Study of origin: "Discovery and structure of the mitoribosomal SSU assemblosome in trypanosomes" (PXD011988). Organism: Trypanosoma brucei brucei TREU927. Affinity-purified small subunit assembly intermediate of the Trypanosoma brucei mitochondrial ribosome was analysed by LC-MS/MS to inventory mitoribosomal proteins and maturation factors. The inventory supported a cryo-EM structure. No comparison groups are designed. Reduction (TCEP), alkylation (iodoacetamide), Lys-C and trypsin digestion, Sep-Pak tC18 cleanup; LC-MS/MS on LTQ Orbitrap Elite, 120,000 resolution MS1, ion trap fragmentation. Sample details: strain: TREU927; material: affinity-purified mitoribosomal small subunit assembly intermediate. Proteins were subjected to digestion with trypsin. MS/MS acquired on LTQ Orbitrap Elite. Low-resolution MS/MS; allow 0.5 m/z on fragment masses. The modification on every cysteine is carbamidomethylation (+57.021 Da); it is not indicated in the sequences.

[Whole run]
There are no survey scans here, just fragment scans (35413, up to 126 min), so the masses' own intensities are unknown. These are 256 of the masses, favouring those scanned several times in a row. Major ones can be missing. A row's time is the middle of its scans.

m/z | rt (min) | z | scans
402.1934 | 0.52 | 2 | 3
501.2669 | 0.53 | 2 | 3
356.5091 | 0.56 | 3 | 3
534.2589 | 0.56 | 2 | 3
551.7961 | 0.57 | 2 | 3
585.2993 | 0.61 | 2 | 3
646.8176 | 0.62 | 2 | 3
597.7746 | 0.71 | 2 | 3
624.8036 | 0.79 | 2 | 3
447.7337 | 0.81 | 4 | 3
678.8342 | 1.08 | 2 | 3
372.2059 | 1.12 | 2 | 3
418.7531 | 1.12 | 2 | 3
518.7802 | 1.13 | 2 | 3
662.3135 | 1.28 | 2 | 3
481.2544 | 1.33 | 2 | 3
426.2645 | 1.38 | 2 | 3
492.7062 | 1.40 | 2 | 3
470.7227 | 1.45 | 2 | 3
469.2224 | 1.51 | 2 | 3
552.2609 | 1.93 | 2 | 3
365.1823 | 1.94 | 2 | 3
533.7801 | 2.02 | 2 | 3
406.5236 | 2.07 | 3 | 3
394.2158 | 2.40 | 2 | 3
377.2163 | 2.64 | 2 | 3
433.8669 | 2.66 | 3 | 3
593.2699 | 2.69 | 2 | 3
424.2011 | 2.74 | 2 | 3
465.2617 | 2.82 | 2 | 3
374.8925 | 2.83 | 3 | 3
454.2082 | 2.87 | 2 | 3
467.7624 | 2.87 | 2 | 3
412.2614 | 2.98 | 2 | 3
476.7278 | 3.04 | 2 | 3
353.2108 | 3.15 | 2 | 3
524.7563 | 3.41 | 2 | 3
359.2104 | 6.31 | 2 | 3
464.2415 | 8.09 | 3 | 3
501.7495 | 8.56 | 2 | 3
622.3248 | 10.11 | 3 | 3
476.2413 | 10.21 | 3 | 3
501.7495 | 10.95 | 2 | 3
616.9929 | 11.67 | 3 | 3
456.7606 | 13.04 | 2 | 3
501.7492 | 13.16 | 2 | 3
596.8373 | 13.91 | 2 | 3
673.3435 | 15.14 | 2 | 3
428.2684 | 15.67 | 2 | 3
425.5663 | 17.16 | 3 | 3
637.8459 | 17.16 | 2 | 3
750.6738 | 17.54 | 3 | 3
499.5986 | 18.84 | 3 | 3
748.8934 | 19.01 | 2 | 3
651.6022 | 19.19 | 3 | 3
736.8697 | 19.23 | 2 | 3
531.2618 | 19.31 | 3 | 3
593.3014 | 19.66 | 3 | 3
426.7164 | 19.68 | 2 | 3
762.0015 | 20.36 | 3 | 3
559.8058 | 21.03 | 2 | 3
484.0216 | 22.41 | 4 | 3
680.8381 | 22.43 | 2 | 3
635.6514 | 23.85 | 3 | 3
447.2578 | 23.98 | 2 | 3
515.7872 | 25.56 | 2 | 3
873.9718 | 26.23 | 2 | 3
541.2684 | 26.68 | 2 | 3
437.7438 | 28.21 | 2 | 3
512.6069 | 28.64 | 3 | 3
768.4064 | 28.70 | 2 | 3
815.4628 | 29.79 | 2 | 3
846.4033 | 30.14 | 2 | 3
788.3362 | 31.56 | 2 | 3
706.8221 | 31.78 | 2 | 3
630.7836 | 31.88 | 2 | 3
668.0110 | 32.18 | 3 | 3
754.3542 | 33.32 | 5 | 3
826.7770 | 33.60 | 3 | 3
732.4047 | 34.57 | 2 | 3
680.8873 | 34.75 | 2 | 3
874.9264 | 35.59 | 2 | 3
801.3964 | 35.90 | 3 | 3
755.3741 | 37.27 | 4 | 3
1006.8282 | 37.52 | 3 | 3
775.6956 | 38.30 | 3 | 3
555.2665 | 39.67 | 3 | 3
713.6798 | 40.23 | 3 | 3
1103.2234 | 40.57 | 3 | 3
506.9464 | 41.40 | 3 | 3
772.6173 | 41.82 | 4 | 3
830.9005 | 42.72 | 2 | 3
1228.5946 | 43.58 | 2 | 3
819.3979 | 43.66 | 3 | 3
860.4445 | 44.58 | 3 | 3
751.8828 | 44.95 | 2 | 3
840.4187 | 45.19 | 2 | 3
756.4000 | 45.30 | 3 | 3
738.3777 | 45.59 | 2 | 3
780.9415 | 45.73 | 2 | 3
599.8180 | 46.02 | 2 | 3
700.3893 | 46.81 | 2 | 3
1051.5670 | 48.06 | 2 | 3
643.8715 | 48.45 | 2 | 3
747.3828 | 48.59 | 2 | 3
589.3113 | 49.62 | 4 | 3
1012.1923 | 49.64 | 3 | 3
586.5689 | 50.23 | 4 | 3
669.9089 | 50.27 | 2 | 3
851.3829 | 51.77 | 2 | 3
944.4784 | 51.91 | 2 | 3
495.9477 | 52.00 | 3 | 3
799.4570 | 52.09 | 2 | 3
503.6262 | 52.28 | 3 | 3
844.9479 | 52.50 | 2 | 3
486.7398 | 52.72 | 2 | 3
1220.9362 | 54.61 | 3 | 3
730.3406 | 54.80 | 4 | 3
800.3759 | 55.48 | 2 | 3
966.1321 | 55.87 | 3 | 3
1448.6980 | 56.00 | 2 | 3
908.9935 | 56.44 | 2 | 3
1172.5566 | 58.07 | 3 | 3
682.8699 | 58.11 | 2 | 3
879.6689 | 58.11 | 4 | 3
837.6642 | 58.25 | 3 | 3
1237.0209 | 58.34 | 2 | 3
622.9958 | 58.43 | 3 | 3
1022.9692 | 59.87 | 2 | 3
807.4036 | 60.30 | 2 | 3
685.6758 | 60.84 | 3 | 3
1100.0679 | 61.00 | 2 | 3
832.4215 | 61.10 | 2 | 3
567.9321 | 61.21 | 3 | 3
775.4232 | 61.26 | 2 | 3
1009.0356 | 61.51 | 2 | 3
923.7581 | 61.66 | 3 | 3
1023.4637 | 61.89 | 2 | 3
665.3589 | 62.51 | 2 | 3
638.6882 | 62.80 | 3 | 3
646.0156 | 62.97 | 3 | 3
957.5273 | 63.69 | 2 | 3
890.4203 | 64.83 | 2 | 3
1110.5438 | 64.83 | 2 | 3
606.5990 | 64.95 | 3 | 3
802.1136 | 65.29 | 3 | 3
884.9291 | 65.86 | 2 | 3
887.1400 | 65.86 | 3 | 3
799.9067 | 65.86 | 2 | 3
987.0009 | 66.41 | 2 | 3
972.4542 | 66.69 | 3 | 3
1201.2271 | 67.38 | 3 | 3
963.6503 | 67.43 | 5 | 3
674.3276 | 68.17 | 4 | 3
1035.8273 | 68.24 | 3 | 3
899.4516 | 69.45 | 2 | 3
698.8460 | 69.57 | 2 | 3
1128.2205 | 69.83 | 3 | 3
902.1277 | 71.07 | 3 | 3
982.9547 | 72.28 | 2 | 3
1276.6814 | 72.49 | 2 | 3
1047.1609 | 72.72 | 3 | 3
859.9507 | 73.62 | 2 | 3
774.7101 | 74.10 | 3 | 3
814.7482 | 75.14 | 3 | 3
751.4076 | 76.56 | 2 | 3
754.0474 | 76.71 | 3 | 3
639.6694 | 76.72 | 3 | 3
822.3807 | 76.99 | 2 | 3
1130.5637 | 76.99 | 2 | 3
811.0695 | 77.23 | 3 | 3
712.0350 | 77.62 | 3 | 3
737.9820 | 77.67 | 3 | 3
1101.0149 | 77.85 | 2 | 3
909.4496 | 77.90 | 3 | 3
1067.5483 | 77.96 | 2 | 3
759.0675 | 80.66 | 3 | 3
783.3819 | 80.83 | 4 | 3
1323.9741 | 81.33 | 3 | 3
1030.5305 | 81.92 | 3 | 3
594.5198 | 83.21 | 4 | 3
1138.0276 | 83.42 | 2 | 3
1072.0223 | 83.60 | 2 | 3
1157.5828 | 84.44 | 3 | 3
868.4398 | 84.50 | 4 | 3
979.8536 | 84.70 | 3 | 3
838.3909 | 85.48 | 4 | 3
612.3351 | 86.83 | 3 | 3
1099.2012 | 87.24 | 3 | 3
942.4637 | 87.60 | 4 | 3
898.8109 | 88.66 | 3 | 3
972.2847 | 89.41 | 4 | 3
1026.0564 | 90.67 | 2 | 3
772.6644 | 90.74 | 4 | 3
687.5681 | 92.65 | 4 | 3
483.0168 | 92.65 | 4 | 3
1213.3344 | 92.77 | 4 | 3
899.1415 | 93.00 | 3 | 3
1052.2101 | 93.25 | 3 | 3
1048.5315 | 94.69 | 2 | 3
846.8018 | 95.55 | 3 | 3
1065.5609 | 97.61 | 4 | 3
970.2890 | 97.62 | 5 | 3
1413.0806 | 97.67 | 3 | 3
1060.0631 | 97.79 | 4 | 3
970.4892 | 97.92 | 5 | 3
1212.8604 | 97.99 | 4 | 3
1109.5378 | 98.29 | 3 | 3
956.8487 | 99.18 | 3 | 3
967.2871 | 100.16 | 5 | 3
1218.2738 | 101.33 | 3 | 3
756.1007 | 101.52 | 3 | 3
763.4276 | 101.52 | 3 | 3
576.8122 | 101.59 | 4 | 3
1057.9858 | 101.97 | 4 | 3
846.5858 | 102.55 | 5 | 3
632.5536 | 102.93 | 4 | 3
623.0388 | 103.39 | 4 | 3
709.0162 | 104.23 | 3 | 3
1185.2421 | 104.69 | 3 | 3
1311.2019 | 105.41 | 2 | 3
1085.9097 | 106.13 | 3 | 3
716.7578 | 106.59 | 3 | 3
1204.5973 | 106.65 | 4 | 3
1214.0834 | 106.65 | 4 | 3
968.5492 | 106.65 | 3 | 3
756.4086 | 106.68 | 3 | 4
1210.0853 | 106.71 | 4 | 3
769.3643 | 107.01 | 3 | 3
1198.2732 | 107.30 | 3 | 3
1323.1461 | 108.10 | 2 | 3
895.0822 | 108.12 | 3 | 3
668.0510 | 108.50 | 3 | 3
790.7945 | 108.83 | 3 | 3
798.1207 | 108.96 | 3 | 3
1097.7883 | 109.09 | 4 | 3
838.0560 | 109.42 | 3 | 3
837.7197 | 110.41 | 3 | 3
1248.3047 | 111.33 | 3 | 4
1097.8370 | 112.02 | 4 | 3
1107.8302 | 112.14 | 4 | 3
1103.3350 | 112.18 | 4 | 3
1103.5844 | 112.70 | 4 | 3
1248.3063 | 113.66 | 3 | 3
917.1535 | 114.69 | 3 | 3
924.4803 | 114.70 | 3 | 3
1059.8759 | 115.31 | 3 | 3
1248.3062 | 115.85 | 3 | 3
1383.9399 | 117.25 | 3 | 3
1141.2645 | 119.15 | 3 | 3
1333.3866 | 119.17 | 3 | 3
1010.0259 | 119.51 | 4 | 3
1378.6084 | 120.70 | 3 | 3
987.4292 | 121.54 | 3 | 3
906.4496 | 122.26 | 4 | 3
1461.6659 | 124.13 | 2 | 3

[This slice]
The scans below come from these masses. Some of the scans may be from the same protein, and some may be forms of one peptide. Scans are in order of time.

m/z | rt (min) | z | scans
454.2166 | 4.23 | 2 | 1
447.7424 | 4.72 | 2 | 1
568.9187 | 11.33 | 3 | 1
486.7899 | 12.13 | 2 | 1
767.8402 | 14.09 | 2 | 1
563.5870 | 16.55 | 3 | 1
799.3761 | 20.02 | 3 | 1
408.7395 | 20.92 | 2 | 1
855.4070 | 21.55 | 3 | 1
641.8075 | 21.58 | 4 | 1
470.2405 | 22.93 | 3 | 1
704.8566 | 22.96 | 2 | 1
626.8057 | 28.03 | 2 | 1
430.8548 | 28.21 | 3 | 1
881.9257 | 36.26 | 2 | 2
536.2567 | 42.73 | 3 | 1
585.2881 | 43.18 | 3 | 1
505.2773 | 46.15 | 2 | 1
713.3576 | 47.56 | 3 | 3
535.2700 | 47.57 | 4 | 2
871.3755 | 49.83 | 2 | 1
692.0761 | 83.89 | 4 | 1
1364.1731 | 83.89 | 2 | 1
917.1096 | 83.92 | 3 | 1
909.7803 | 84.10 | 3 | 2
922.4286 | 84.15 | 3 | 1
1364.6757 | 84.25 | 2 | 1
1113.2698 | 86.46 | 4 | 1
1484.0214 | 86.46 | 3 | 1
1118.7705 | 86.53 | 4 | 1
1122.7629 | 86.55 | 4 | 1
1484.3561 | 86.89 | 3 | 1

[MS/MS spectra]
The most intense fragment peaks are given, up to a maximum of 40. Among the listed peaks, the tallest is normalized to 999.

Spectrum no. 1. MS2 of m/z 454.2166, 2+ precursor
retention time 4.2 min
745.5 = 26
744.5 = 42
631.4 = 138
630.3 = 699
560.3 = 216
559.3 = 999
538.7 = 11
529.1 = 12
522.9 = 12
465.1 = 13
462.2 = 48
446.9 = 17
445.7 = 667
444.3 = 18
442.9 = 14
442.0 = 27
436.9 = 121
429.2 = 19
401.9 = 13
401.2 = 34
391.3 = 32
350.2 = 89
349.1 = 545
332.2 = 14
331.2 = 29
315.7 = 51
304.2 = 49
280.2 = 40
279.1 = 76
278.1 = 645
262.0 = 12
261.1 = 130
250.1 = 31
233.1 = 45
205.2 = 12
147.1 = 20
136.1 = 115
Identified fragments: 304.2 y(2) +ER | 391.3 y(3) +S | 462.2 y(4) +A | 559.3 y(5) +P | 630.3 y(6) +A | 315.7 y(6)^2 | 278.1 b(2) +YN | 349.1 b(3) +A | 261.1 b(2)-NH3 | 331.2 b(3)-H2O | 250.1 a(2) | 350.2 b(3) iso1 | 560.3 y(5) iso1 | 631.4 y(6) iso1
Proposed sequence: YNAPASER
Assignment confidence: 0.99
Source protein: Uncharacterized protein (Tb11.02.3180, Q385L8)

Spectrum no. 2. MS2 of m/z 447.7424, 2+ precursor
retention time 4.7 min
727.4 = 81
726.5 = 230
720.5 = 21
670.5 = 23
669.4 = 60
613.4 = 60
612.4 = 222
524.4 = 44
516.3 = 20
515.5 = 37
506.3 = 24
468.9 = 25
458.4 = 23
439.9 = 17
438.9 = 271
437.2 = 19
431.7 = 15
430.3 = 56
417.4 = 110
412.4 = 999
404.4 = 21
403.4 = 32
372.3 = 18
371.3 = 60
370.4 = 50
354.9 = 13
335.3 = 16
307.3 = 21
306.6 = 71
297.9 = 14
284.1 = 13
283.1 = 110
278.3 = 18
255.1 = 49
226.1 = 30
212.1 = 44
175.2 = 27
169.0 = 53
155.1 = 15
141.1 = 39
Identified fragments: 175.2 y(1) +R | 371.3 y(3) +PV | 458.4 y(4) +S | 612.4 y(6) +PG | 669.4 y(7) +G | 726.5 y(8) +G | 412.4 y(9)^2 +P | 169.0 b(2) +AP | 226.1 b(3) +G | 283.1 b(4) +G | 437.2 b(6) +PG | 524.4 b(7) +S | 720.5 b(9) +PV | 506.3 b(7)-H2O | 141.1 a(2) | 255.1 a(4) | 438.9 prec-H2O^2 | 372.3 y(3) iso1 | 613.4 y(6) iso1 | 670.5 y(7) iso1 | 727.4 y(8) iso1
Proposed sequence: APGGPGSPVR
Assignment confidence: 0.99
Source protein: Uncharacterized protein (Tb11.02.3180, Q385L8)

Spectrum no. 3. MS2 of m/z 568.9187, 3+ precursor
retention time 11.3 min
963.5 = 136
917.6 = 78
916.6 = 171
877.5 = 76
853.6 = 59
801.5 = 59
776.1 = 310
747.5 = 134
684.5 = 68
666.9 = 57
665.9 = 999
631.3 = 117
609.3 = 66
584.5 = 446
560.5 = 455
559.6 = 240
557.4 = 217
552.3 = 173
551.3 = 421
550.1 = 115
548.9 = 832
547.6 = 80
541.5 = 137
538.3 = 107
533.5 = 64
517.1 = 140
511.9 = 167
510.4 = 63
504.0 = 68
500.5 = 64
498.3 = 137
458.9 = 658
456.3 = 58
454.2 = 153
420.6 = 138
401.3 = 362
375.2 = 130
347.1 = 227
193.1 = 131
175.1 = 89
Identified fragments: 175.1 y(1) +R | 500.5 y(8)^2 | 548.9 y(9)^2 +P | 584.5 y(10)^2 +A | 665.9 y(11)^2 +Y | 747.5 y(12)^2 +Y | 776.1 y(13)^2 +G | 375.2 b(4) | 538.3 b(5) +Y | 551.3 y(4)-H2O | 559.6 b(11)-H2O^2 | 347.1 a(4) | 510.4 a(5) | 552.3 y(4)-H2O iso1
Proposed sequence: GPGYYAPPM(+15.99)EGEHQR
Assignment confidence: 0.98
Source protein: Uncharacterized protein (Tb11.02.3180, Q385L8)

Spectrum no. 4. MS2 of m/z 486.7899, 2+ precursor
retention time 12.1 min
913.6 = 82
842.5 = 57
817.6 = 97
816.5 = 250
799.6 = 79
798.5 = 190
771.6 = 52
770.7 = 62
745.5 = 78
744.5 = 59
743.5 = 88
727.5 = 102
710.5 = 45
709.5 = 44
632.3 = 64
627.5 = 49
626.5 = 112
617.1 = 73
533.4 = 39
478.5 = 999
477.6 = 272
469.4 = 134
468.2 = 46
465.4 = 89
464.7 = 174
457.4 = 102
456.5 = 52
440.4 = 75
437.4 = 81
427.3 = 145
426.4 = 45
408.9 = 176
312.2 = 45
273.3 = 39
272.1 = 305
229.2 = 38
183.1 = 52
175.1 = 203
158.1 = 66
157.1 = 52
Identified fragments: 175.1 y(1) +R | 533.4 y(4) +WTA | 632.3 y(5) +V | 745.5 y(6) +L | 816.5 y(7) +A | 408.9 y(7)^2 | 440.4 b(4) | 626.5 b(5) +W | 727.5 b(6) +T | 798.5 b(7) +A | 157.1 y(1)-H2O | 158.1 y(1)-NH3 | 229.2 y(2)-NH3 | 709.5 b(6)-H2O | 710.5 b(6)-NH3 | 477.6 prec-H2O^2 | 627.5 b(5) iso1 | 817.6 y(7) iso1
Proposed sequence: RALVWTAR
Assignment confidence: 0.99
Source protein: Uncharacterized protein (Tb11.02.3180, Q385L8)

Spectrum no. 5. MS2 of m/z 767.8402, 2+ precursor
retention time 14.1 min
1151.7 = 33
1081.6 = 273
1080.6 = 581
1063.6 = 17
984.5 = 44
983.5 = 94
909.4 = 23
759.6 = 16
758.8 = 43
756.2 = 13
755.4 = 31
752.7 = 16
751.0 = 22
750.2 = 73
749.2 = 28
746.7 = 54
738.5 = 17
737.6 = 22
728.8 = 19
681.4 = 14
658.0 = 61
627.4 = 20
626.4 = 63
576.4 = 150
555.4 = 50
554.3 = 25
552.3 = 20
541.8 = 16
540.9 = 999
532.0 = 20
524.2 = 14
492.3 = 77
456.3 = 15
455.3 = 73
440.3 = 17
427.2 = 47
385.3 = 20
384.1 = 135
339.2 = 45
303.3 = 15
Identified fragments: 303.3 y(2) +QR | 440.3 y(3) +H | 626.4 y(5) +GE | 755.4 y(6) +E | 983.5 y(8) +PM | 492.3 y(8)^2 | 1080.6 y(9) +P | 540.9 y(9)^2 | 1151.7 y(10) +A | 576.4 y(10)^2 | 658.0 y(11)^2 +Y | 384.1 b(3) +GYY | 455.3 b(4) +A | 909.4 b(8) | 427.2 a(4) | 758.8 prec-H2O^2 | 385.3 b(3) iso1 | 456.3 b(4) iso1 | 627.4 y(5) iso1 | 756.2 y(6) iso1 | 984.5 y(8) iso1 | 1081.6 y(9) iso1
Proposed sequence: GYYAPPMEGEHQR
Assignment confidence: 0.99
Source protein: Uncharacterized protein (Tb11.02.3180, Q385L8)

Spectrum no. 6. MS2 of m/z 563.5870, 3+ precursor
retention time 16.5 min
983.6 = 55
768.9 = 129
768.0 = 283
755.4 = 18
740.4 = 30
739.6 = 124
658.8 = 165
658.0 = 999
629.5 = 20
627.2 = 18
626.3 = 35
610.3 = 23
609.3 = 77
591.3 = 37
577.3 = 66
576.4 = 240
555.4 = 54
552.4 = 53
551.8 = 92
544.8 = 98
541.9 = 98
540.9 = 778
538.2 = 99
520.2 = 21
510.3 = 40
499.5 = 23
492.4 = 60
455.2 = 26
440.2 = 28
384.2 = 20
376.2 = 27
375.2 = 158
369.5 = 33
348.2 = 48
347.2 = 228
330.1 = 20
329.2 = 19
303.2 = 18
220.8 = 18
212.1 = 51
Against scan 3, the neutral mass is about 16.00 Da lighter. The peaks in common include that scan's b(4) and b(5). Shifted by that mass, divided by the ion's charge: that scan's y(8)^2 to 492.4, y(9)^2 to 540.9, y(10)^2 to 576.4, y(11)^2 to 658.0, y(12)^2 to 739.6.
Identified fragments: 303.2 y(2) +QR | 440.2 y(3) +H | 626.3 y(5) +GE | 755.4 y(6) +E | 983.6 y(8) +PM | 492.4 y(8)^2 | 540.9 y(9)^2 +P | 576.4 y(10)^2 +A | 658.0 y(11)^2 +Y | 739.6 y(12)^2 +Y | 768.0 y(13)^2 +G | 544.8 y(14)^3 +P | 212.1 b(3) +GPG | 375.2 b(4) +Y | 538.2 b(5) +Y | 520.2 b(5)-H2O | 591.3 b(6)-H2O | 551.8 b(11)-H2O^2 | 347.2 a(4) | 510.3 a(5) | 376.2 b(4) iso1 | 627.2 y(5) iso1
Proposed sequence: GPGYYAPPMEGEHQR
Assignment confidence: 0.99
Source protein: Uncharacterized protein (Tb11.02.3180, Q385L8)

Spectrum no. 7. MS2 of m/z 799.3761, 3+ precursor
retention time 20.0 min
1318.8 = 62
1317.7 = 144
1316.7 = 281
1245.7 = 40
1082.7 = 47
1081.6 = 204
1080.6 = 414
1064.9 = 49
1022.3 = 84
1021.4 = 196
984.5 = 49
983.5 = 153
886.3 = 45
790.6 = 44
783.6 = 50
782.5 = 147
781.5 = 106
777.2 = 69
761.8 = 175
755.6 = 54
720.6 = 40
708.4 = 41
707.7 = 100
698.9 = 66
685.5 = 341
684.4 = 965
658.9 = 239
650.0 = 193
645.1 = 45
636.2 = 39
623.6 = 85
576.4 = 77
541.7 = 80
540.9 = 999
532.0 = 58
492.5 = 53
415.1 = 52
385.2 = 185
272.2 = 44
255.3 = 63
Against scan 6, the neutral mass is about 707.37 Da heavier. Shared peaks include that scan's y(8), y(8)^2, y(9)^2 and y(10)^2. Shifted by that mass: that scan's b(5) to 1245.7 (b(13) here).
Identified fragments: 983.5 y(8) | 492.5 y(8)^2 | 1080.6 y(9) +P | 540.9 y(9)^2 | 576.4 y(10)^2 +A | 1021.4 y(18)^2 | 1064.9 y(19)^2 +S | 761.8 y(21)^3 +PG | 708.4 b(8) | 1245.7 b(13) | 623.6 b(13)^2 | 1316.7 b(14) +A | 658.9 b(14)^2 | 707.7 b(15)^2 +P | 650.0 b(14)-H2O^2 | 984.5 y(8) iso1 | 1081.6 y(9) iso1 | 1317.7 b(14) iso1
Proposed sequence: GGPGSPVRGPGYYAPPMEGEHQR
Assignment confidence: 0.90
Source protein: Uncharacterized protein (Tb11.02.3180, Q385L8)

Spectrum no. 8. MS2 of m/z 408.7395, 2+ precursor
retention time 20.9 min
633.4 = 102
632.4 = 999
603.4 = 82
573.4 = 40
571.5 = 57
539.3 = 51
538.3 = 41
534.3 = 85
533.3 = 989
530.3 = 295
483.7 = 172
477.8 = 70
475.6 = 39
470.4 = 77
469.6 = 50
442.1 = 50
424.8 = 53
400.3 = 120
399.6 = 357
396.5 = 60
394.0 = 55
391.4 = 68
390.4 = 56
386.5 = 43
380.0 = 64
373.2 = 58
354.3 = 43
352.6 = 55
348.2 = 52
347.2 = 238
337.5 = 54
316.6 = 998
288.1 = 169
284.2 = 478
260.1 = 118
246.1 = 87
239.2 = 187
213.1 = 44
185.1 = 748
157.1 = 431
Relative to scan 4, this peptide measures about 156.10 Da lighter. Recurring here: scan 4's y(4) and y(5). Moved by the same mass: scan 4's b(4) to 284.2 (b(3) here), b(5) to 470.4 (b(4) here).
Identified fragments: 246.1 y(2) +AR | 347.2 y(3) +T | 533.3 y(4) +W | 632.4 y(5) +V | 316.6 y(5)^2 | 373.2 y(6)^2 +L | 185.1 b(2) +AL | 284.2 b(3) +V | 470.4 b(4) +W | 157.1 a(2) | 399.6 prec-H2O^2 | 534.3 y(4) iso1 | 633.4 y(5) iso1
Proposed sequence: ALVWTAR
Assignment confidence: 0.99
Source protein: Uncharacterized protein (Tb11.02.3180, Q385L8)

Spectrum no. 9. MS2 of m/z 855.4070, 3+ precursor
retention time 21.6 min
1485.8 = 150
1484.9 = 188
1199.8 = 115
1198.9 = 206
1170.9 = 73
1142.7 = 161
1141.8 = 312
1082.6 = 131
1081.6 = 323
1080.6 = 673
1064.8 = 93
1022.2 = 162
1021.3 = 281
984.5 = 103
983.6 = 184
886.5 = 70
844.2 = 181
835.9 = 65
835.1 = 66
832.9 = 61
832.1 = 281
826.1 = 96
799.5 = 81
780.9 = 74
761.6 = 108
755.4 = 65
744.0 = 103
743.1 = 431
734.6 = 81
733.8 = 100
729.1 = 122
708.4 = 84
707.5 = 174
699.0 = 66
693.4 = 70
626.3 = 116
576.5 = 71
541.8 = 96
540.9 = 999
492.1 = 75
Relative to scan 7, the neutral mass is about 168.09 Da heavier. Recurring here: that scan's y(8), y(8)^2, y(9), y(9)^2, y(10)^2, y(18)^2, y(19)^2 and y(21)^3. Moved by the same mass, divided by the ion's charge: scan 7's b(13)^2 to 707.5 (b(15)^2 here), b(14) to 1484.9 (b(16) here), b(14)^2 to 743.1 (b(16)^2 here).
Identified fragments: 755.4 y(6) | 886.5 y(7) +M | 983.6 y(8) +P | 492.1 y(8)^2 | 1080.6 y(9) +P | 540.9 y(9)^2 | 576.5 y(10)^2 +A | 1021.3 y(18)^2 | 1064.8 y(19)^2 +S | 729.1 y(20)^3 +G | 1141.8 y(21)^2 +P | 761.6 y(21)^3 | 1198.9 y(23)^2 +GG | 799.5 y(23)^3 | 832.1 y(24)^3 +P | 707.5 b(15)^2 | 1484.9 b(16) +A | 743.1 b(16)^2 | 626.3 y(5) or b(14)^2 | 984.5 y(8) iso1 | 1081.6 y(9) iso1 | 1485.8 b(16) iso1
Proposed sequence: APGGPGSPVRGPGYYAPPMEGEHQR
Assignment confidence: 0.90
Source protein: Uncharacterized protein (Tb11.02.3180, Q385L8)

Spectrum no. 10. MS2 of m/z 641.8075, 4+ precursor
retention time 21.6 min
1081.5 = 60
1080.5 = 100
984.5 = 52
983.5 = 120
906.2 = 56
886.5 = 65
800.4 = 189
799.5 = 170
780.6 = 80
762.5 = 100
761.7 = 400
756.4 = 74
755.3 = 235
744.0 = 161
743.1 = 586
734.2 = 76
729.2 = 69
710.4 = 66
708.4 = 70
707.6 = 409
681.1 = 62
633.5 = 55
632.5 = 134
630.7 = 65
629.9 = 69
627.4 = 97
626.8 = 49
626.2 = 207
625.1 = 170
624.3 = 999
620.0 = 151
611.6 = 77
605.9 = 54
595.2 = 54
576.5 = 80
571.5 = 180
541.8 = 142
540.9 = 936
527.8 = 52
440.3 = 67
The same neutral mass as scan 9, at another charge and at about the same time. Shared peaks include that scan's b(16)^2, y(6), y(7), y(8), y(9), y(9)^2, y(21)^3 and y(23)^3.
Identified fragments: 440.3 y(3) +HQR | 626.2 y(5) +GE | 755.3 y(6) +E | 886.5 y(7) +M | 983.5 y(8) +P | 1080.5 y(9) +P | 540.9 y(9)^2 | 681.1 y(18)^3 | 761.7 y(21)^3 +PGS | 780.6 y(22)^3 +G | 799.5 y(23)^3 +G | 707.6 b(15)^2 | 743.1 b(16)^2 +A | 756.4 y(6) iso1 | 984.5 y(8) iso1 | 1081.5 y(9) iso1
Proposed sequence: APGGPGSPVRGPGYYAPPMEGEHQR
Assignment confidence: 0.99
Source protein: Uncharacterized protein (Tb11.02.3180, Q385L8)

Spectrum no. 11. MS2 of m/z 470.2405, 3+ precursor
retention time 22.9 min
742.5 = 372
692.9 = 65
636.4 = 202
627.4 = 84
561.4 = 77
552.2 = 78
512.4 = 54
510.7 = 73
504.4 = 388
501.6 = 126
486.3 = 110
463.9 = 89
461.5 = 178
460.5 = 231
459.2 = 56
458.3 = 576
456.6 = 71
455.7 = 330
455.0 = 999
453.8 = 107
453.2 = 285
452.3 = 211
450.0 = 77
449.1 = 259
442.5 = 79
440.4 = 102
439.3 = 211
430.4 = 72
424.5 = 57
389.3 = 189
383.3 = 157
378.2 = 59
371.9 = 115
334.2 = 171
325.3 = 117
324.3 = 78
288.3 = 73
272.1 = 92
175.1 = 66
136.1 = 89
Identified fragments: 175.1 y(1) +R | 288.3 y(2) +I | 389.3 y(3) +T | 504.4 y(4) +D | 334.2 y(5)^2 +Y | 449.1 y(7)^2 +DD | 383.3 b(3) +RLI | 512.4 b(4) +E | 627.4 b(5) +D | 742.5 b(6) +D | 371.9 b(6)^2 | 453.2 b(7)^2 +Y | 510.7 b(8)^2 +D | 486.3 y(4)-H2O | 325.3 y(5)-H2O^2 | 136.1 immonium Y
Proposed sequence: RLIEDDYDTIR
Assignment confidence: 0.99
Source protein: Uncharacterized protein (Tb11.02.3180, Q385L8)

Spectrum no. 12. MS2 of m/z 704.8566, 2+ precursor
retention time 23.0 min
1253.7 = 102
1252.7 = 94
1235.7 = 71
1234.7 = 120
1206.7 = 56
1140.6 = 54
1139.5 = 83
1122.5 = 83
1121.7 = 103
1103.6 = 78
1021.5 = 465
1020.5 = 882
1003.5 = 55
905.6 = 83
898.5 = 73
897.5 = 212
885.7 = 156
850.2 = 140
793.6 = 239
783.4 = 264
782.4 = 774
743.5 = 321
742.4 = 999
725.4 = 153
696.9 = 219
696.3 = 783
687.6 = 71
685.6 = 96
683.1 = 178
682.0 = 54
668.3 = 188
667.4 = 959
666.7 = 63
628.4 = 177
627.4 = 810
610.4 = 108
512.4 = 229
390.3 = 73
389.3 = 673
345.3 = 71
Same neutral mass as scan 11, in a different charge state and at about the same time. The peaks in common include that scan's b(4), b(5), b(6) and y(3).
Identified fragments: 389.3 y(3) +TIR | 667.4 y(5) +YD | 782.4 y(6) +D | 897.5 y(7) +D | 1139.5 y(9) +IE | 1252.7 y(10) +L | 512.4 b(4) | 627.4 b(5) +D | 742.4 b(6) +D | 905.6 b(7) +Y | 1020.5 b(8) +D | 1121.7 b(9) +T | 1234.7 b(10) +I | 610.4 b(5)-NH3 | 725.4 b(6)-NH3 | 1003.5 b(8)-NH3 | 1103.6 b(9)-H2O | 1206.7 a(10) | 696.3 prec-H2O^2 | 390.3 y(3) iso1 | 628.4 b(5) iso1 | 668.3 y(5) iso1 | 743.5 b(6) iso1 | 783.4 y(6) iso1 | 898.5 y(7) iso1 | 1021.5 b(8) iso1 | 1140.6 y(9) iso1
Proposed sequence: RLIEDDYDTIR
Assignment confidence: 0.99
Source protein: Uncharacterized protein (Tb11.02.3180, Q385L8)

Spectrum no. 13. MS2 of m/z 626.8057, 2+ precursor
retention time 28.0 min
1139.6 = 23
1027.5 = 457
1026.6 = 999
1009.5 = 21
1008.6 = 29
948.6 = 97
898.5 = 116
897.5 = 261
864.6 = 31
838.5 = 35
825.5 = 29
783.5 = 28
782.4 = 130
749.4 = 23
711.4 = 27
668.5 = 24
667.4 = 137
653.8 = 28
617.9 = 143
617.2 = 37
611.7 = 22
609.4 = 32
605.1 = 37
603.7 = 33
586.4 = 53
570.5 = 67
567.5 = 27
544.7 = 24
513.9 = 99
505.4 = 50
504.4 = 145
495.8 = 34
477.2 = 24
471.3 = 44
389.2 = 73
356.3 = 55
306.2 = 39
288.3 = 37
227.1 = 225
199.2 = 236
Compared with scan 12, the neutral mass is about 156.10 Da lighter. Recurring here: that scan's y(3), y(5), y(6), y(7) and y(9). Shifted by that mass: that scan's b(4) to 356.3 (b(3) here), b(5) to 471.3 (b(4) here), b(6) to 586.4 (b(5) here), b(7) to 749.4 (b(6) here), b(8) to 864.6 (b(7) here).
Identified fragments: 288.3 y(2) +IR | 389.2 y(3) +T | 504.4 y(4) +D | 667.4 y(5) +Y | 782.4 y(6) +D | 897.5 y(7) +D | 1026.6 y(8) +E | 513.9 y(8)^2 | 1139.6 y(9) +I | 570.5 y(9)^2 | 227.1 b(2) +LI | 356.3 b(3) +E | 471.3 b(4) +D | 586.4 b(5) +D | 749.4 b(6) +Y | 864.6 b(7) +D | 1008.6 y(8)-H2O | 199.2 a(2) | 617.9 prec-H2O^2 | 505.4 y(4) iso1 | 668.5 y(5) iso1 | 783.5 y(6) iso1 | 898.5 y(7) iso1 | 1027.5 y(8) iso1
Proposed sequence: LIEDDYDTIR
Assignment confidence: 0.99
Source protein: Uncharacterized protein (Tb11.02.3180, Q385L8)

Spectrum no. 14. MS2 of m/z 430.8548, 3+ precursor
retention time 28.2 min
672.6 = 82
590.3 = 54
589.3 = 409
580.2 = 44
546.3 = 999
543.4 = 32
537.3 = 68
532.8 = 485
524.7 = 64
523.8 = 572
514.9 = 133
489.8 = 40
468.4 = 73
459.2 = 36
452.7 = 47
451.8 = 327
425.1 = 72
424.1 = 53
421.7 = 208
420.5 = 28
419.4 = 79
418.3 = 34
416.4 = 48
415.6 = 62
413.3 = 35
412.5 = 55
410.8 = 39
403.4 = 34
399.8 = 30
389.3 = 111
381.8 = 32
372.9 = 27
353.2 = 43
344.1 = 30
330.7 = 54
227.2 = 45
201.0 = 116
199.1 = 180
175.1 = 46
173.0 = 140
Identified fragments: none
Proposed sequence: unknown

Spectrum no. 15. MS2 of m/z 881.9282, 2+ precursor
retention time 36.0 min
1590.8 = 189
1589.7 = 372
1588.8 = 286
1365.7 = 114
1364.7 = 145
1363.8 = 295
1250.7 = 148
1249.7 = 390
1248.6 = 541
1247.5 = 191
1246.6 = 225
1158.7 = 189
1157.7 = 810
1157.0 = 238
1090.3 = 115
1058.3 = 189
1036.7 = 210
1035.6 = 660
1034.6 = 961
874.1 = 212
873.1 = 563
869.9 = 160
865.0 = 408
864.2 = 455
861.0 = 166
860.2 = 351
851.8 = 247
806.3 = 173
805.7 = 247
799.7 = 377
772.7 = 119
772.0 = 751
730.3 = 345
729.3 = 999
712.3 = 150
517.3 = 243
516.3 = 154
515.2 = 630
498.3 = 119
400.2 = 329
Identified fragments: 517.3 y(4) | 1034.6 y(8) | 1248.6 y(10) +VD | 1363.8 y(11) +D | 400.2 b(3) +RQD | 515.2 b(4) +D | 729.3 b(6) +VD | 860.2 b(7) +M | 1246.6 b(10) +WAE | 1588.8 b(13) +LTK | 498.3 b(4)-NH3 | 712.3 b(6)-NH3 | 873.1 prec-H2O^2 | 516.3 b(4) iso1 | 730.3 b(6) iso1 | 861.0 b(7) iso1 | 1035.6 y(8) iso1 | 1247.5 b(10) iso1 | 1249.7 y(10) iso1 | 1364.7 y(11) iso1
Proposed sequence: RQDDVDMWAELTKR
Assignment confidence: 0.90
Source protein: Uncharacterized protein (Tb11.02.3180, Q385L8)

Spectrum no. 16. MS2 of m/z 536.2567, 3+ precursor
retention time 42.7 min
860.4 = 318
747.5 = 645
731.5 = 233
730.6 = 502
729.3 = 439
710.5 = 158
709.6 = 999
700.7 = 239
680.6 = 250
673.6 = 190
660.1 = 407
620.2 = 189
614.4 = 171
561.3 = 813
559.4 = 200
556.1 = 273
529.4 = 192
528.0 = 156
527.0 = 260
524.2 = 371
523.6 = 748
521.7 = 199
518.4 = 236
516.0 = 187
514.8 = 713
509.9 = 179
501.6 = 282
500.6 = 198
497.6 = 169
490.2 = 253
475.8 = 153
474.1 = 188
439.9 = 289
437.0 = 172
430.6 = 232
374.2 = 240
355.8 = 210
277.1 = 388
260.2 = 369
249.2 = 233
Identified fragments: 490.2 y(4) | 561.3 y(5) +A | 747.5 y(6) +W | 374.2 y(6)^2 | 439.9 y(7)^2 +M | 497.6 y(8)^2 +D | 614.4 b(5) | 729.3 b(6) +D | 860.4 b(7) +M | 430.6 b(7)^2 | 523.6 b(8)^2 +W | 559.4 b(9)^2 +A | 680.6 b(11)^2 +EL | 730.6 b(12)^2 +T | 514.8 b(8)-H2O^2
Proposed sequence: RQDDVDMWAELTK
Assignment confidence: 0.99
Source protein: Uncharacterized protein (Tb11.02.3180, Q385L8)

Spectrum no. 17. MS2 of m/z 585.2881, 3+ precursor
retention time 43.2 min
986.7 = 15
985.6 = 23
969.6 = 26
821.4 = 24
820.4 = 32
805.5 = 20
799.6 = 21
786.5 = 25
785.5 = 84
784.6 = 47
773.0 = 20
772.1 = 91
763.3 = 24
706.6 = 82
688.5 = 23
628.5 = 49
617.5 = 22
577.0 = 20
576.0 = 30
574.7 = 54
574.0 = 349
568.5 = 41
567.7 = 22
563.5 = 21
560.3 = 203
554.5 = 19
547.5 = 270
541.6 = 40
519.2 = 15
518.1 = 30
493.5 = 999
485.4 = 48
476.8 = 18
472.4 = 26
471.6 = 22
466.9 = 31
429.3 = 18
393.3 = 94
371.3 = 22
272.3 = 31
Identified fragments: 688.5 y(5) | 785.5 y(6) +P | 393.3 y(6)^2 | 466.9 y(7)^2 +F | 628.5 y(10)^2 +PPE | 706.6 y(11)^2 +R | 772.1 y(12)^2 +M | 547.5 y(13)^3 +P | 969.6 b(8) | 485.4 b(8)^2 | 472.4 y(3)-H2O | 786.5 y(6) iso1
Proposed sequence: NPMRPPEFPTPWER
Assignment confidence: 0.99
Source protein: Uncharacterized protein (Tb11.02.3180, Q385L8)

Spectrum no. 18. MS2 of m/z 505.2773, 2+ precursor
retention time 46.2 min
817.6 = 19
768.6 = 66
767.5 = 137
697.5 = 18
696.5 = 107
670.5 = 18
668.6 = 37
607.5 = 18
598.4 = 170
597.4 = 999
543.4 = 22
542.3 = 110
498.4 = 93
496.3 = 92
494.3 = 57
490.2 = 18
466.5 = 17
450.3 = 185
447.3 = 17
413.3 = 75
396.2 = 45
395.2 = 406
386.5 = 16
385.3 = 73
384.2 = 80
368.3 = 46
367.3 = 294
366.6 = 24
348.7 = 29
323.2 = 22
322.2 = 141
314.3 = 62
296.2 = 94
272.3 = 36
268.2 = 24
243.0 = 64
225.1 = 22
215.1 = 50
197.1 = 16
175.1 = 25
Identified fragments: 175.1 y(1) +R | 322.2 y(2) +F | 450.3 y(3) +Q | 597.4 y(4) +F | 696.5 y(5) +V | 348.7 y(5)^2 | 767.5 y(6) +A | 384.2 y(6)^2 | 314.3 b(3) +ELA | 413.3 b(4) +V | 225.1 b(2)-H2O | 296.2 b(3)-H2O | 395.2 b(4)-H2O | 542.3 b(5)-H2O | 670.5 b(6)-H2O | 215.1 a(2) | 496.3 prec-H2O^2 | 396.2 b(4)-H2O iso1 | 598.4 y(4) iso1 | 697.5 y(5) iso1 | 768.6 y(6) iso1
Proposed sequence: ELAVFQFR
Assignment confidence: 0.99
Source protein: Uncharacterized protein (Tb11.02.3180, Q385L8)

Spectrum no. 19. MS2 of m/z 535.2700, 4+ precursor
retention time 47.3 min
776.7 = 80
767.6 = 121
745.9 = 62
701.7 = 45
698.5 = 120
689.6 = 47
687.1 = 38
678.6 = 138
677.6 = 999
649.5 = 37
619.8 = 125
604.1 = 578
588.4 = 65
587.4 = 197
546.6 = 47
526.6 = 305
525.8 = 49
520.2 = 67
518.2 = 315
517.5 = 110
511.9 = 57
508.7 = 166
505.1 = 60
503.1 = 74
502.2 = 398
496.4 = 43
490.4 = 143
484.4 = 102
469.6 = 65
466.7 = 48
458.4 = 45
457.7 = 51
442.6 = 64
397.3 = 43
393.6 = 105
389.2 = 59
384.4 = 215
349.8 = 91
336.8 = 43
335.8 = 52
Identified fragments: 490.4 y(3) +WER | 587.4 y(4) +P | 604.1 b(10)^2 | 677.6 b(11)^2 +F | 484.4 b(12)^3 +P | 776.7 b(13)^2 +T | 518.2 b(13)^3 | 767.6 b(13)-H2O^2 | 588.4 y(4) iso1
Proposed sequence: DLRNPMRPPEFPTPWER
Assignment confidence: 0.80
Runners-up: other (confidence 0.20)
Source protein: Uncharacterized protein (Tb11.02.3180, Q385L8), if the peptide is right

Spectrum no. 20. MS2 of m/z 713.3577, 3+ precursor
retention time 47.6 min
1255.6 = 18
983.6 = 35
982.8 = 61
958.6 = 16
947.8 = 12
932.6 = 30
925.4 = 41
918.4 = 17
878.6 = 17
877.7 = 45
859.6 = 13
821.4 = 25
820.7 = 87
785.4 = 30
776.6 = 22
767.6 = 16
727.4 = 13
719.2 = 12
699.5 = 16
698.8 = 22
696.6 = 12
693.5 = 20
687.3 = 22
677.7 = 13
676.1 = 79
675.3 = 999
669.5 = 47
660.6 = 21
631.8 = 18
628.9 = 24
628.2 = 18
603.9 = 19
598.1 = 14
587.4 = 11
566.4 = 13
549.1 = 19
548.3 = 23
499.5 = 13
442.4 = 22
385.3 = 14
Relative to scan 17, the neutral mass is about 384.21 Da heavier. The peaks in common include scan 17's y(6). Moved by the same mass, divided by the ion's charge: that scan's y(10)^2 to 820.7 (y(13)^2 here), y(13)^3 to 675.3 (y(16)^3 here).
Identified fragments: 785.4 y(6) | 932.6 y(7) +F | 820.7 y(13)^2 | 877.7 y(14)^2 +N | 675.3 y(16)^3 +LR | 442.4 b(7)^2 | 776.6 b(13)^2 | 982.8 b(16)^2 +PWE
Proposed sequence: DLRNPMRPPEFPTPWER
Assignment confidence: 0.99
Source protein: Uncharacterized protein (Tb11.02.3180, Q385L8)

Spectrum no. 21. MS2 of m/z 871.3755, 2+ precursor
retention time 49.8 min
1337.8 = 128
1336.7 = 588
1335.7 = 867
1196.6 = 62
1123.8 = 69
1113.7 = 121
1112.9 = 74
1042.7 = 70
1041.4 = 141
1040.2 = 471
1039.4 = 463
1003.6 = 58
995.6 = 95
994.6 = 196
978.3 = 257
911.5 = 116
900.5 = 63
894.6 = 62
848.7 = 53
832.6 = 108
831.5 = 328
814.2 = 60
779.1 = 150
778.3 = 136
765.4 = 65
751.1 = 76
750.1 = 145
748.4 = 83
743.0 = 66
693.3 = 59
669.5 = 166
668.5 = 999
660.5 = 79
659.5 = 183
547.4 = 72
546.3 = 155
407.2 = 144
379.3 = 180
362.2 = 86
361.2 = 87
Identified fragments: 361.2 y(2) +WR | 546.3 y(4) +GQ | 659.5 y(5) +L | 831.5 y(7) +GD | 994.6 y(8) +Y | 1335.7 y(11) +PDE | 668.5 y(11)^2 | 750.1 y(12)^2 +Y | 778.3 y(13)^2 +G | 814.2 y(14)^2 +A | 407.2 b(4) | 748.4 b(7) +PDE | 911.5 b(8) +Y | 1196.6 b(11) +GDL | 379.3 a(4) | 547.4 y(4) iso1 | 660.5 y(5) iso1 | 832.6 y(7) iso1 | 995.6 y(8) iso1 | 1336.7 y(11) iso1
Proposed sequence: DAGYPDEYGDLGQWR
Assignment confidence: 0.99
Source protein: Uncharacterized protein (Tb11.02.3180, Q385L8)

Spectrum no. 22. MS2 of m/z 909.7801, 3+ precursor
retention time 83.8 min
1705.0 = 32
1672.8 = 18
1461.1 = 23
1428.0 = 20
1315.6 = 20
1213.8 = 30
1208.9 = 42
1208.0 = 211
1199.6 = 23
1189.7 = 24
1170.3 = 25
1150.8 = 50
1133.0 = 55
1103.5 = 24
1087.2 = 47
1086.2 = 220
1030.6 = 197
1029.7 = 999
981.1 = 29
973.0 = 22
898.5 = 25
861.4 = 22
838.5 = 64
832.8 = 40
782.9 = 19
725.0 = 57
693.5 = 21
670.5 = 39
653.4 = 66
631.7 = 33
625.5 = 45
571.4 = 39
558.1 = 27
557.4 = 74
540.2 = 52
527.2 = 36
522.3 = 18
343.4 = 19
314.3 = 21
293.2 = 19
Identified fragments: 631.7 y(5) | 981.1 y(16)^2 | 1029.7 y(17)^2 +P | 1086.2 y(18)^2 +L | 1150.8 y(19)^2 +E | 1208.0 y(20)^2 +N | 314.3 b(3) +DVV | 557.4 b(5) +NE | 670.5 b(6) +L | 1705.0 b(14) | 653.4 b(6)-NH3
Proposed sequence: DVVNELPNPWYDYVAHALPFPDR
Assignment confidence: 0.90
Source protein: Uncharacterized protein (Tb11.02.3180, Q385L8)

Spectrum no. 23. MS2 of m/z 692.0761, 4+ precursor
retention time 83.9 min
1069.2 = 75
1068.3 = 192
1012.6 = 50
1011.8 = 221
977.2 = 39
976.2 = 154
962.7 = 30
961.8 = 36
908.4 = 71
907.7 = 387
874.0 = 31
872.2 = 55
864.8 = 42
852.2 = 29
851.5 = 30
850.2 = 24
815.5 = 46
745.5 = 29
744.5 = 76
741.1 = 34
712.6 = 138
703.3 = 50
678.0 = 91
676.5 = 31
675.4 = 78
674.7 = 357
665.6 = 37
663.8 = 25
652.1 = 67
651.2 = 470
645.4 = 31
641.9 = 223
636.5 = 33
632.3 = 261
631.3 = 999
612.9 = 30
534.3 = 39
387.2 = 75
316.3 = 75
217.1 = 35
Identified fragments: 387.2 y(3) +PDR | 534.3 y(4) +F | 631.3 y(5) +P | 316.3 y(5)^2 | 744.5 y(6) +L | 815.5 y(7) +A | 907.7 b(15)^2 | 976.2 b(16)^2 +H | 1011.8 b(17)^2 +A | 1068.3 b(18)^2 +L | 632.3 y(5) iso1 | 745.5 y(6) iso1
Proposed sequence: DVVNELPNPWYDYVAHALPFPDR, carrying a potassium ion in place of a proton (+37.956 Da) at an undetermined site
Assignment confidence: 0.40
Runners-up: other (confidence 0.60)
Source protein: Uncharacterized protein (Tb11.02.3180, Q385L8), if the peptide is right

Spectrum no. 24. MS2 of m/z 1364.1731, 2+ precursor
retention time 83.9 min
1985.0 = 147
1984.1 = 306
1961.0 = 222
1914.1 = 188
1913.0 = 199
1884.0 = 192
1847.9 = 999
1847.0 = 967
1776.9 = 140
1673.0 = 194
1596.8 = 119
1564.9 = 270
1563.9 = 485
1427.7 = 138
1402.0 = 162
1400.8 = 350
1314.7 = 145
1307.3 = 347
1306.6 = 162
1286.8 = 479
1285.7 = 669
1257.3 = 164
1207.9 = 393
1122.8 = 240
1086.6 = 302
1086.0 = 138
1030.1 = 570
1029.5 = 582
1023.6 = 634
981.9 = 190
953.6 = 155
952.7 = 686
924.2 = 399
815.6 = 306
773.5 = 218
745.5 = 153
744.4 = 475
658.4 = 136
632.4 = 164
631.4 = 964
Same neutral mass as scan 22, in a different charge state and at about the same time. Recurring here: scan 22's y(5), y(17)^2, y(18)^2 and y(20)^2.
Identified fragments: 631.4 y(5) | 744.4 y(6) +L | 815.6 y(7) +A | 952.7 y(8) +H | 1023.6 y(9) +A | 1122.8 y(10) +V | 1285.7 y(11) +Y | 1400.8 y(12) +D | 1563.9 y(13) +Y | 1847.0 y(15) +PW | 924.2 y(15)^2 | 1961.0 y(16) +N | 1029.5 y(17)^2 +P | 1086.0 y(18)^2 +L | 1207.9 y(20)^2 +NE | 1257.3 y(21)^2 +V | 1306.6 y(22)^2 +V | 1913.0 b(16) | 1984.1 b(17) +A | 773.5 y(13)-H2O^2 | 632.4 y(5) iso1 | 745.5 y(6) iso1 | 953.6 y(8) iso1 | 1286.8 y(11) iso1 | 1564.9 y(13) iso1 | 1847.9 y(15) iso1 | 1914.1 b(16) iso1 | 1985.0 b(17) iso1
Proposed sequence: DVVNELPNPWYDYVAHALPFPDR
Assignment confidence: 0.90
Source protein: Uncharacterized protein (Tb11.02.3180, Q385L8)

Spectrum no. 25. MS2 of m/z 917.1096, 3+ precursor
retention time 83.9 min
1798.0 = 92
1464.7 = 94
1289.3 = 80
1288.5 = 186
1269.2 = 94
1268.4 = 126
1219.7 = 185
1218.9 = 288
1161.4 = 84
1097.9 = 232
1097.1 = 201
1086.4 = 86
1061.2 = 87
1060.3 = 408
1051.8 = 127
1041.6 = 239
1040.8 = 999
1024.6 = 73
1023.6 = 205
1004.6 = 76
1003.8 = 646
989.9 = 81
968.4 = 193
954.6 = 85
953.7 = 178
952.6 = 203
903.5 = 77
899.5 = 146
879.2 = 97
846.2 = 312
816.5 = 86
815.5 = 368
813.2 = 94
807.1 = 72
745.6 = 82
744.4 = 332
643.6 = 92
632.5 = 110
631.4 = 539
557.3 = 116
Identified fragments: none
Proposed sequence: no confident match

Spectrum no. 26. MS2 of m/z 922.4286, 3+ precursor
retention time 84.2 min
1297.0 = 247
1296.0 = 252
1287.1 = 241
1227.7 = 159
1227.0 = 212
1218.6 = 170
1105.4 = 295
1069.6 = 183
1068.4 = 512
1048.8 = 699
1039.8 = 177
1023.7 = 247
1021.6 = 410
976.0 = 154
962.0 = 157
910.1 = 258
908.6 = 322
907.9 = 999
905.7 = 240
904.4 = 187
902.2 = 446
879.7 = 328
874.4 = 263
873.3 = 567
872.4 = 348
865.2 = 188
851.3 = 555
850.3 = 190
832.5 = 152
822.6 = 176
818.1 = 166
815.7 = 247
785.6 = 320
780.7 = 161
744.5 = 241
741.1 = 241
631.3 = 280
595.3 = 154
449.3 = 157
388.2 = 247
Identified fragments: 631.3 y(5) | 744.5 y(6) +L | 815.7 y(7) +A | 1023.7 y(9) +AH | 1048.8 y(17)^2 | 1105.4 y(18)^2 +L | 1227.0 y(20)^2 +NE | 851.3 y(21)^3 +V | 741.1 b(12)^2 | 822.6 b(13)^2 +Y | 907.9 b(15)^2 +VA | 976.0 b(16)^2 +H | 1068.4 b(18)^2 +AL | 1296.0 b(22)^2 | 1287.1 b(22)-H2O^2
Proposed sequence: DVVNELPNPWYDYVAHALPFPDR plus a potassium ion in place of a proton (+37.956 Da), site not determined
Assignment confidence: 0.40
Runners-up: other (confidence 0.60)
Source protein: Uncharacterized protein (Tb11.02.3180, Q385L8), if the peptide is right

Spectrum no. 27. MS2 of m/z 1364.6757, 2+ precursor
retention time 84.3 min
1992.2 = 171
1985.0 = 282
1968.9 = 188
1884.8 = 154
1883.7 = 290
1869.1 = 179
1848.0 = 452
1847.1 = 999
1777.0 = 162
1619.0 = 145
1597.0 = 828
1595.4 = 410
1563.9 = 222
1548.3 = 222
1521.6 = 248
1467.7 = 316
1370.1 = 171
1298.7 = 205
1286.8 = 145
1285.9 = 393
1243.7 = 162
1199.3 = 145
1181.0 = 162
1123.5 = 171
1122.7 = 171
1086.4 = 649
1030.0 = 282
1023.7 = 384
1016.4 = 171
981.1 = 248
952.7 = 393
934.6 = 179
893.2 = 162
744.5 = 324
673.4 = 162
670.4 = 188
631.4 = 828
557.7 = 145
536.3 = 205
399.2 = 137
Compared with scan 24, the neutral mass is about 1.01 Da heavier. Recurring here: that scan's y(6), y(8), y(9), y(10), y(11), y(13), y(15) and y(18)^2.
Identified fragments: 631.4 y(5) | 744.5 y(6) +L | 952.7 y(8) +HA | 1023.7 y(9) +A | 1122.7 y(10) +V | 1285.9 y(11) +Y | 1563.9 y(13) +YD | 1847.1 y(15) +PW | 1030.0 y(17)^2 +PN(+0.98) | 1086.4 y(18)^2 +L | 557.7 b(5) | 670.4 b(6) +L | 1777.0 b(15) | 1985.0 b(17) +HA | 934.6 y(8)-H2O | 1199.3 y(20)-H2O^2 | 1286.8 y(11) iso1 | 1848.0 y(15) iso1
Proposed sequence: DVVNELPN(+0.98)PWYDYVAHALPFPDR
Assignment confidence: 0.70
Runners-up: DVVNELPNPWYDYVAHALPFPDR selected as M+1 (confidence 0.20)
Deamidation and a 13C precursor both add about 1 Da.
Source protein: Uncharacterized protein (Tb11.02.3180, Q385L8)

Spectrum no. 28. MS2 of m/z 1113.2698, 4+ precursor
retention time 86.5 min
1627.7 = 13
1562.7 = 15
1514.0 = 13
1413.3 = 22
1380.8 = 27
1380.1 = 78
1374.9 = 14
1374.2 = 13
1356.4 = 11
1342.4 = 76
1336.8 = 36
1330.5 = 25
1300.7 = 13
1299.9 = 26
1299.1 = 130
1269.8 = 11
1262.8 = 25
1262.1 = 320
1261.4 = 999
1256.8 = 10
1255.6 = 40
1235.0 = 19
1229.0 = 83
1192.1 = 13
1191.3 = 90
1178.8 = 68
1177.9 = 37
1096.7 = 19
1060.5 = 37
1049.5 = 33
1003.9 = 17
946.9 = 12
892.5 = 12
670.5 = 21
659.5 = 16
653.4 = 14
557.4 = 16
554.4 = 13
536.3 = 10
Identified fragments: 1177.9 y(20)^2 | 1229.0 y(31)^3 | 1261.4 y(32)^3 +P | 1299.1 y(33)^3 +L | 1380.1 y(35)^3 +NE | 670.5 b(6) | 1049.5 b(18)^2
Proposed sequence: DVVNELPNPWYDYVAHALPFPDRDAGYPDEYGDLGQWR
Assignment confidence: 0.60
Runners-up: other (confidence 0.40)
Source protein: Uncharacterized protein (Tb11.02.3180, Q385L8), if the peptide is right

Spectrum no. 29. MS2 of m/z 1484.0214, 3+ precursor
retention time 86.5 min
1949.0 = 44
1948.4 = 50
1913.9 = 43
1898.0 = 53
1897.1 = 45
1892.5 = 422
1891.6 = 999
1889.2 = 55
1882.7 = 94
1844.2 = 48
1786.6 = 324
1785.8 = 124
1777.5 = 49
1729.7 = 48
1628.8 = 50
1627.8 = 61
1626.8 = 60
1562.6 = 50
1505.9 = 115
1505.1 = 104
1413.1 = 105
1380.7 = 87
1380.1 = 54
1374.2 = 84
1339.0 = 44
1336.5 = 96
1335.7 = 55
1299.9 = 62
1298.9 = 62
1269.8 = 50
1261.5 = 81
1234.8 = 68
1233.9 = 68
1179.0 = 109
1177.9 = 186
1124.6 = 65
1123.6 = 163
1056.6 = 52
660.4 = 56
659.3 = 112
Identified fragments: 659.3 y(5) | 1123.6 y(9) | 1335.7 y(11) +PD | 1626.8 y(14) +AGY | 1177.9 y(20)^2 | 1269.8 y(22)^2 +AL | 1505.1 y(26)^2 | 1562.6 y(27)^2 +D | 1785.8 y(30)^2 +PWY | 1298.9 y(33)^3 +LPN | 1413.1 b(24)^2 or y(36)^3 | 660.4 y(5) iso1 | 1124.6 y(9) iso1 | 1627.8 y(14) iso1
Proposed sequence: DVVNELPNPWYDYVAHALPFPDRDAGYPDEYGDLGQWR
Assignment confidence: 0.90
Source protein: Uncharacterized protein (Tb11.02.3180, Q385L8)

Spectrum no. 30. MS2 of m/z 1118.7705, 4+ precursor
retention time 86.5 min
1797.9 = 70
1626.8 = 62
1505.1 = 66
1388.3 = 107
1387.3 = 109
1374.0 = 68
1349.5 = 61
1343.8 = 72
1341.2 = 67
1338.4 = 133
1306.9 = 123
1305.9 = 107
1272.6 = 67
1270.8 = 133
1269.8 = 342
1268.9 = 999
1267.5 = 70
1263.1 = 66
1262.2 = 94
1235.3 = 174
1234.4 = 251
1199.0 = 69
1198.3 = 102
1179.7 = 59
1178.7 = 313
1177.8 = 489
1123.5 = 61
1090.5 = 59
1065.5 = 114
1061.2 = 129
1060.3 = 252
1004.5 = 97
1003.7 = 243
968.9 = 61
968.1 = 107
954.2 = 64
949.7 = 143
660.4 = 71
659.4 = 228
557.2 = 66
Identified fragments: 659.4 y(5) | 1123.5 y(9) | 1626.8 y(14) | 1177.8 y(20)^2 | 1234.4 y(21)^2 +L | 1338.4 y(23)^2 +HA | 1374.0 y(24)^2 +A | 1505.1 y(26)^2 +YV | 1198.3 y(30)^3 | 1305.9 y(33)^3 +LPN | 1387.3 y(35)^3 +NE | 557.2 b(5) | 1797.9 b(15) | 968.1 b(16)^2 +H | 1060.3 b(18)^2 +AL | 949.7 b(24)^3 or y(16)^2 | 1003.7 b(17)^2 or y(26)^3 | 660.4 y(5) iso1
Proposed sequence: DVVNELPNPWYDYVAHALPFPDRDAGYPDEYGDLGQWR with a sodium ion in place of a proton (+21.982 Da); the site is not settled
Assignment confidence: 0.40
Runners-up: other (confidence 0.60)
Source protein: Uncharacterized protein (Tb11.02.3180, Q385L8), if the peptide is right

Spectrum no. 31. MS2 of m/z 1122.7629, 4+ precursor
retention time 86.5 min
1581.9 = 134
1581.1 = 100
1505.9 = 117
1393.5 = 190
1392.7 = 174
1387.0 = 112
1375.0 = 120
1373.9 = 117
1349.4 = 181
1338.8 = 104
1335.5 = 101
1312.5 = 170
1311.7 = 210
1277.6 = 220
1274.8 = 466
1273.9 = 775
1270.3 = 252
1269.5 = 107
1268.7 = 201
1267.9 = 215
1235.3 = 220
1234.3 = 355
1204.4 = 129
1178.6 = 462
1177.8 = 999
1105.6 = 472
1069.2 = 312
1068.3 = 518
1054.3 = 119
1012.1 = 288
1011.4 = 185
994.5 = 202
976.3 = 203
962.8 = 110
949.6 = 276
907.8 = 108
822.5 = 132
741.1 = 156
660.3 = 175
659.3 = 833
Identified fragments: 659.3 y(5) | 994.5 y(8) +YGD | 1335.5 y(11) +PDE | 1177.8 y(20)^2 | 1234.3 y(21)^2 +L | 1373.9 y(24)^2 +AHA | 1581.1 y(27)^2 +D(+37.96)YV | 1273.9 y(32)^3 | 822.5 b(13)^2 | 1011.4 b(17)^2 | 1068.3 b(18)^2 +L | 1277.6 b(33)^3 | 1105.6 y(9)-H2O | 976.3 b(16)^2 or y(8)-H2O | 660.3 y(5) iso1
Proposed sequence: DVVNELPNPWYDYVAHALPFPDRDAGYPDEYGDLGQWR plus a potassium ion in place of a proton (+37.956 Da), site not determined
Assignment confidence: 0.40
Runners-up: other (confidence 0.60)
Source protein: Uncharacterized protein (Tb11.02.3180, Q385L8), if the peptide is right

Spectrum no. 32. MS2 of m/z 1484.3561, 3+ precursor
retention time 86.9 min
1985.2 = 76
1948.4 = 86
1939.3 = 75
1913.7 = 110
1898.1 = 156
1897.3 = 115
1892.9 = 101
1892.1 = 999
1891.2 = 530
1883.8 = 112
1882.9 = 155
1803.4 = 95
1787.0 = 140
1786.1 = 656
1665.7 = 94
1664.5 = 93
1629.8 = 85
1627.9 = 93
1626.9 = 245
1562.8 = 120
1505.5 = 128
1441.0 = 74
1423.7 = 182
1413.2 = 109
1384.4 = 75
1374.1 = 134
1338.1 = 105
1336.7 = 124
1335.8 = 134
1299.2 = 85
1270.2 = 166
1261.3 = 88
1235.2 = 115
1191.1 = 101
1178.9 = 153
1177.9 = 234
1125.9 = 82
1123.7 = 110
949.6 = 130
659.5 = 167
Identified fragments: none
Proposed sequence: unknown

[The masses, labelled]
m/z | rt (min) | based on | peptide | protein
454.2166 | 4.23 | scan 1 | YNAPASER | Uncharacterized protein (Q385L8)
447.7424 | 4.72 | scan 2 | APGGPGSPVR | Uncharacterized protein (Q385L8)
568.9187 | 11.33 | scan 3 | GPGYYAPPM(+15.99)EGEHQR | Uncharacterized protein (Q385L8)
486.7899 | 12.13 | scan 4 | RALVWTAR | Uncharacterized protein (Q385L8)
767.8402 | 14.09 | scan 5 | GYYAPPMEGEHQR | Uncharacterized protein (Q385L8)
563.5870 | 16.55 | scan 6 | GPGYYAPPMEGEHQR | Uncharacterized protein (Q385L8)
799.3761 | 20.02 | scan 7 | GGPGSPVRGPGYYAPPMEGEHQR | Uncharacterized protein (Q385L8)
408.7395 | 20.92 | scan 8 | ALVWTAR | Uncharacterized protein (Q385L8)
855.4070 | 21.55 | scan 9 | APGGPGSPVRGPGYYAPPMEGEHQR | Uncharacterized protein (Q385L8)
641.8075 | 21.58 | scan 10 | APGGPGSPVRGPGYYAPPMEGEHQR | Uncharacterized protein (Q385L8)
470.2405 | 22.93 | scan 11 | RLIEDDYDTIR | Uncharacterized protein (Q385L8)
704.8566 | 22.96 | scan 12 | RLIEDDYDTIR | Uncharacterized protein (Q385L8)
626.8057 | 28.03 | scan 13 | LIEDDYDTIR | Uncharacterized protein (Q385L8)
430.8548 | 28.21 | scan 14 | unlabelled | -
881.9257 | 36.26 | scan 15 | RQDDVDMWAELTKR | Uncharacterized protein (Q385L8)
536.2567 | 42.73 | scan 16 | RQDDVDMWAELTK | Uncharacterized protein (Q385L8)
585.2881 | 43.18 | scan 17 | NPMRPPEFPTPWER | Uncharacterized protein (Q385L8)
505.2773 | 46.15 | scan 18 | ELAVFQFR | Uncharacterized protein (Q385L8)
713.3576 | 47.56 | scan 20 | DLRNPMRPPEFPTPWER | Uncharacterized protein (Q385L8)
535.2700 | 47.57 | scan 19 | DLRNPMRPPEFPTPWER (uncertain) | Uncharacterized protein (Q385L8), if the peptide is right
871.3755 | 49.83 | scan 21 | DAGYPDEYGDLGQWR | Uncharacterized protein (Q385L8)
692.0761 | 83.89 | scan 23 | DVVNELPNPWYDYVAHALPFPDR with a potassium ion in place of a proton (+37.956 Da) (unlocalised) (only a guess) | Uncharacterized protein (Q385L8), if the peptide is right
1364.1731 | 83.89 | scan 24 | DVVNELPNPWYDYVAHALPFPDR | Uncharacterized protein (Q385L8)
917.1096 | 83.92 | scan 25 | unlabelled | -
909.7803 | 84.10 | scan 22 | DVVNELPNPWYDYVAHALPFPDR | Uncharacterized protein (Q385L8)
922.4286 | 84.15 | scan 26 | DVVNELPNPWYDYVAHALPFPDR and a potassium ion in place of a proton (+37.956 Da), position not fixed by the fragments (only a guess) | Uncharacterized protein (Q385L8), if the peptide is right
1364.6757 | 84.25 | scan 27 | DVVNELPN(+0.98)PWYDYVAHALPFPDR (uncertain) | Uncharacterized protein (Q385L8)
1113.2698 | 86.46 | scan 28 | DVVNELPNPWYDYVAHALPFPDRDAGYPDEYGDLGQWR (uncertain) | Uncharacterized protein (Q385L8), if the peptide is right
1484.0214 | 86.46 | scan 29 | DVVNELPNPWYDYVAHALPFPDRDAGYPDEYGDLGQWR | Uncharacterized protein (Q385L8)
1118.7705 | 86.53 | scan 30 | DVVNELPNPWYDYVAHALPFPDRDAGYPDEYGDLGQWR, carrying a sodium ion in place of a proton (+21.982 Da) at an undetermined site (only a guess) | Uncharacterized protein (Q385L8), if the peptide is right
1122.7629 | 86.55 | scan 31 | DVVNELPNPWYDYVAHALPFPDRDAGYPDEYGDLGQWR with a potassium ion in place of a proton (+37.956 Da) (unlocalised) (only a guess) | Uncharacterized protein (Q385L8), if the peptide is right
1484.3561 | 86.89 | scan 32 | unlabelled | -

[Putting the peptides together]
- Scans 1, 2, 3, 4, 5, 6, 7, 8, 9, 10, 11, 12, 13, 15, 16, 17, 18, 20, 21, 22, 24, 27 and 29: 18 peptides of Uncharacterized protein (Tb11.02.3180, Q385L8). These scans cover residues 606-634, 637-647, 655-662, 672-734 and 742-758 of its 812 residues. Scans 19, 23, 26, 28, 30 and 31 may belong here too.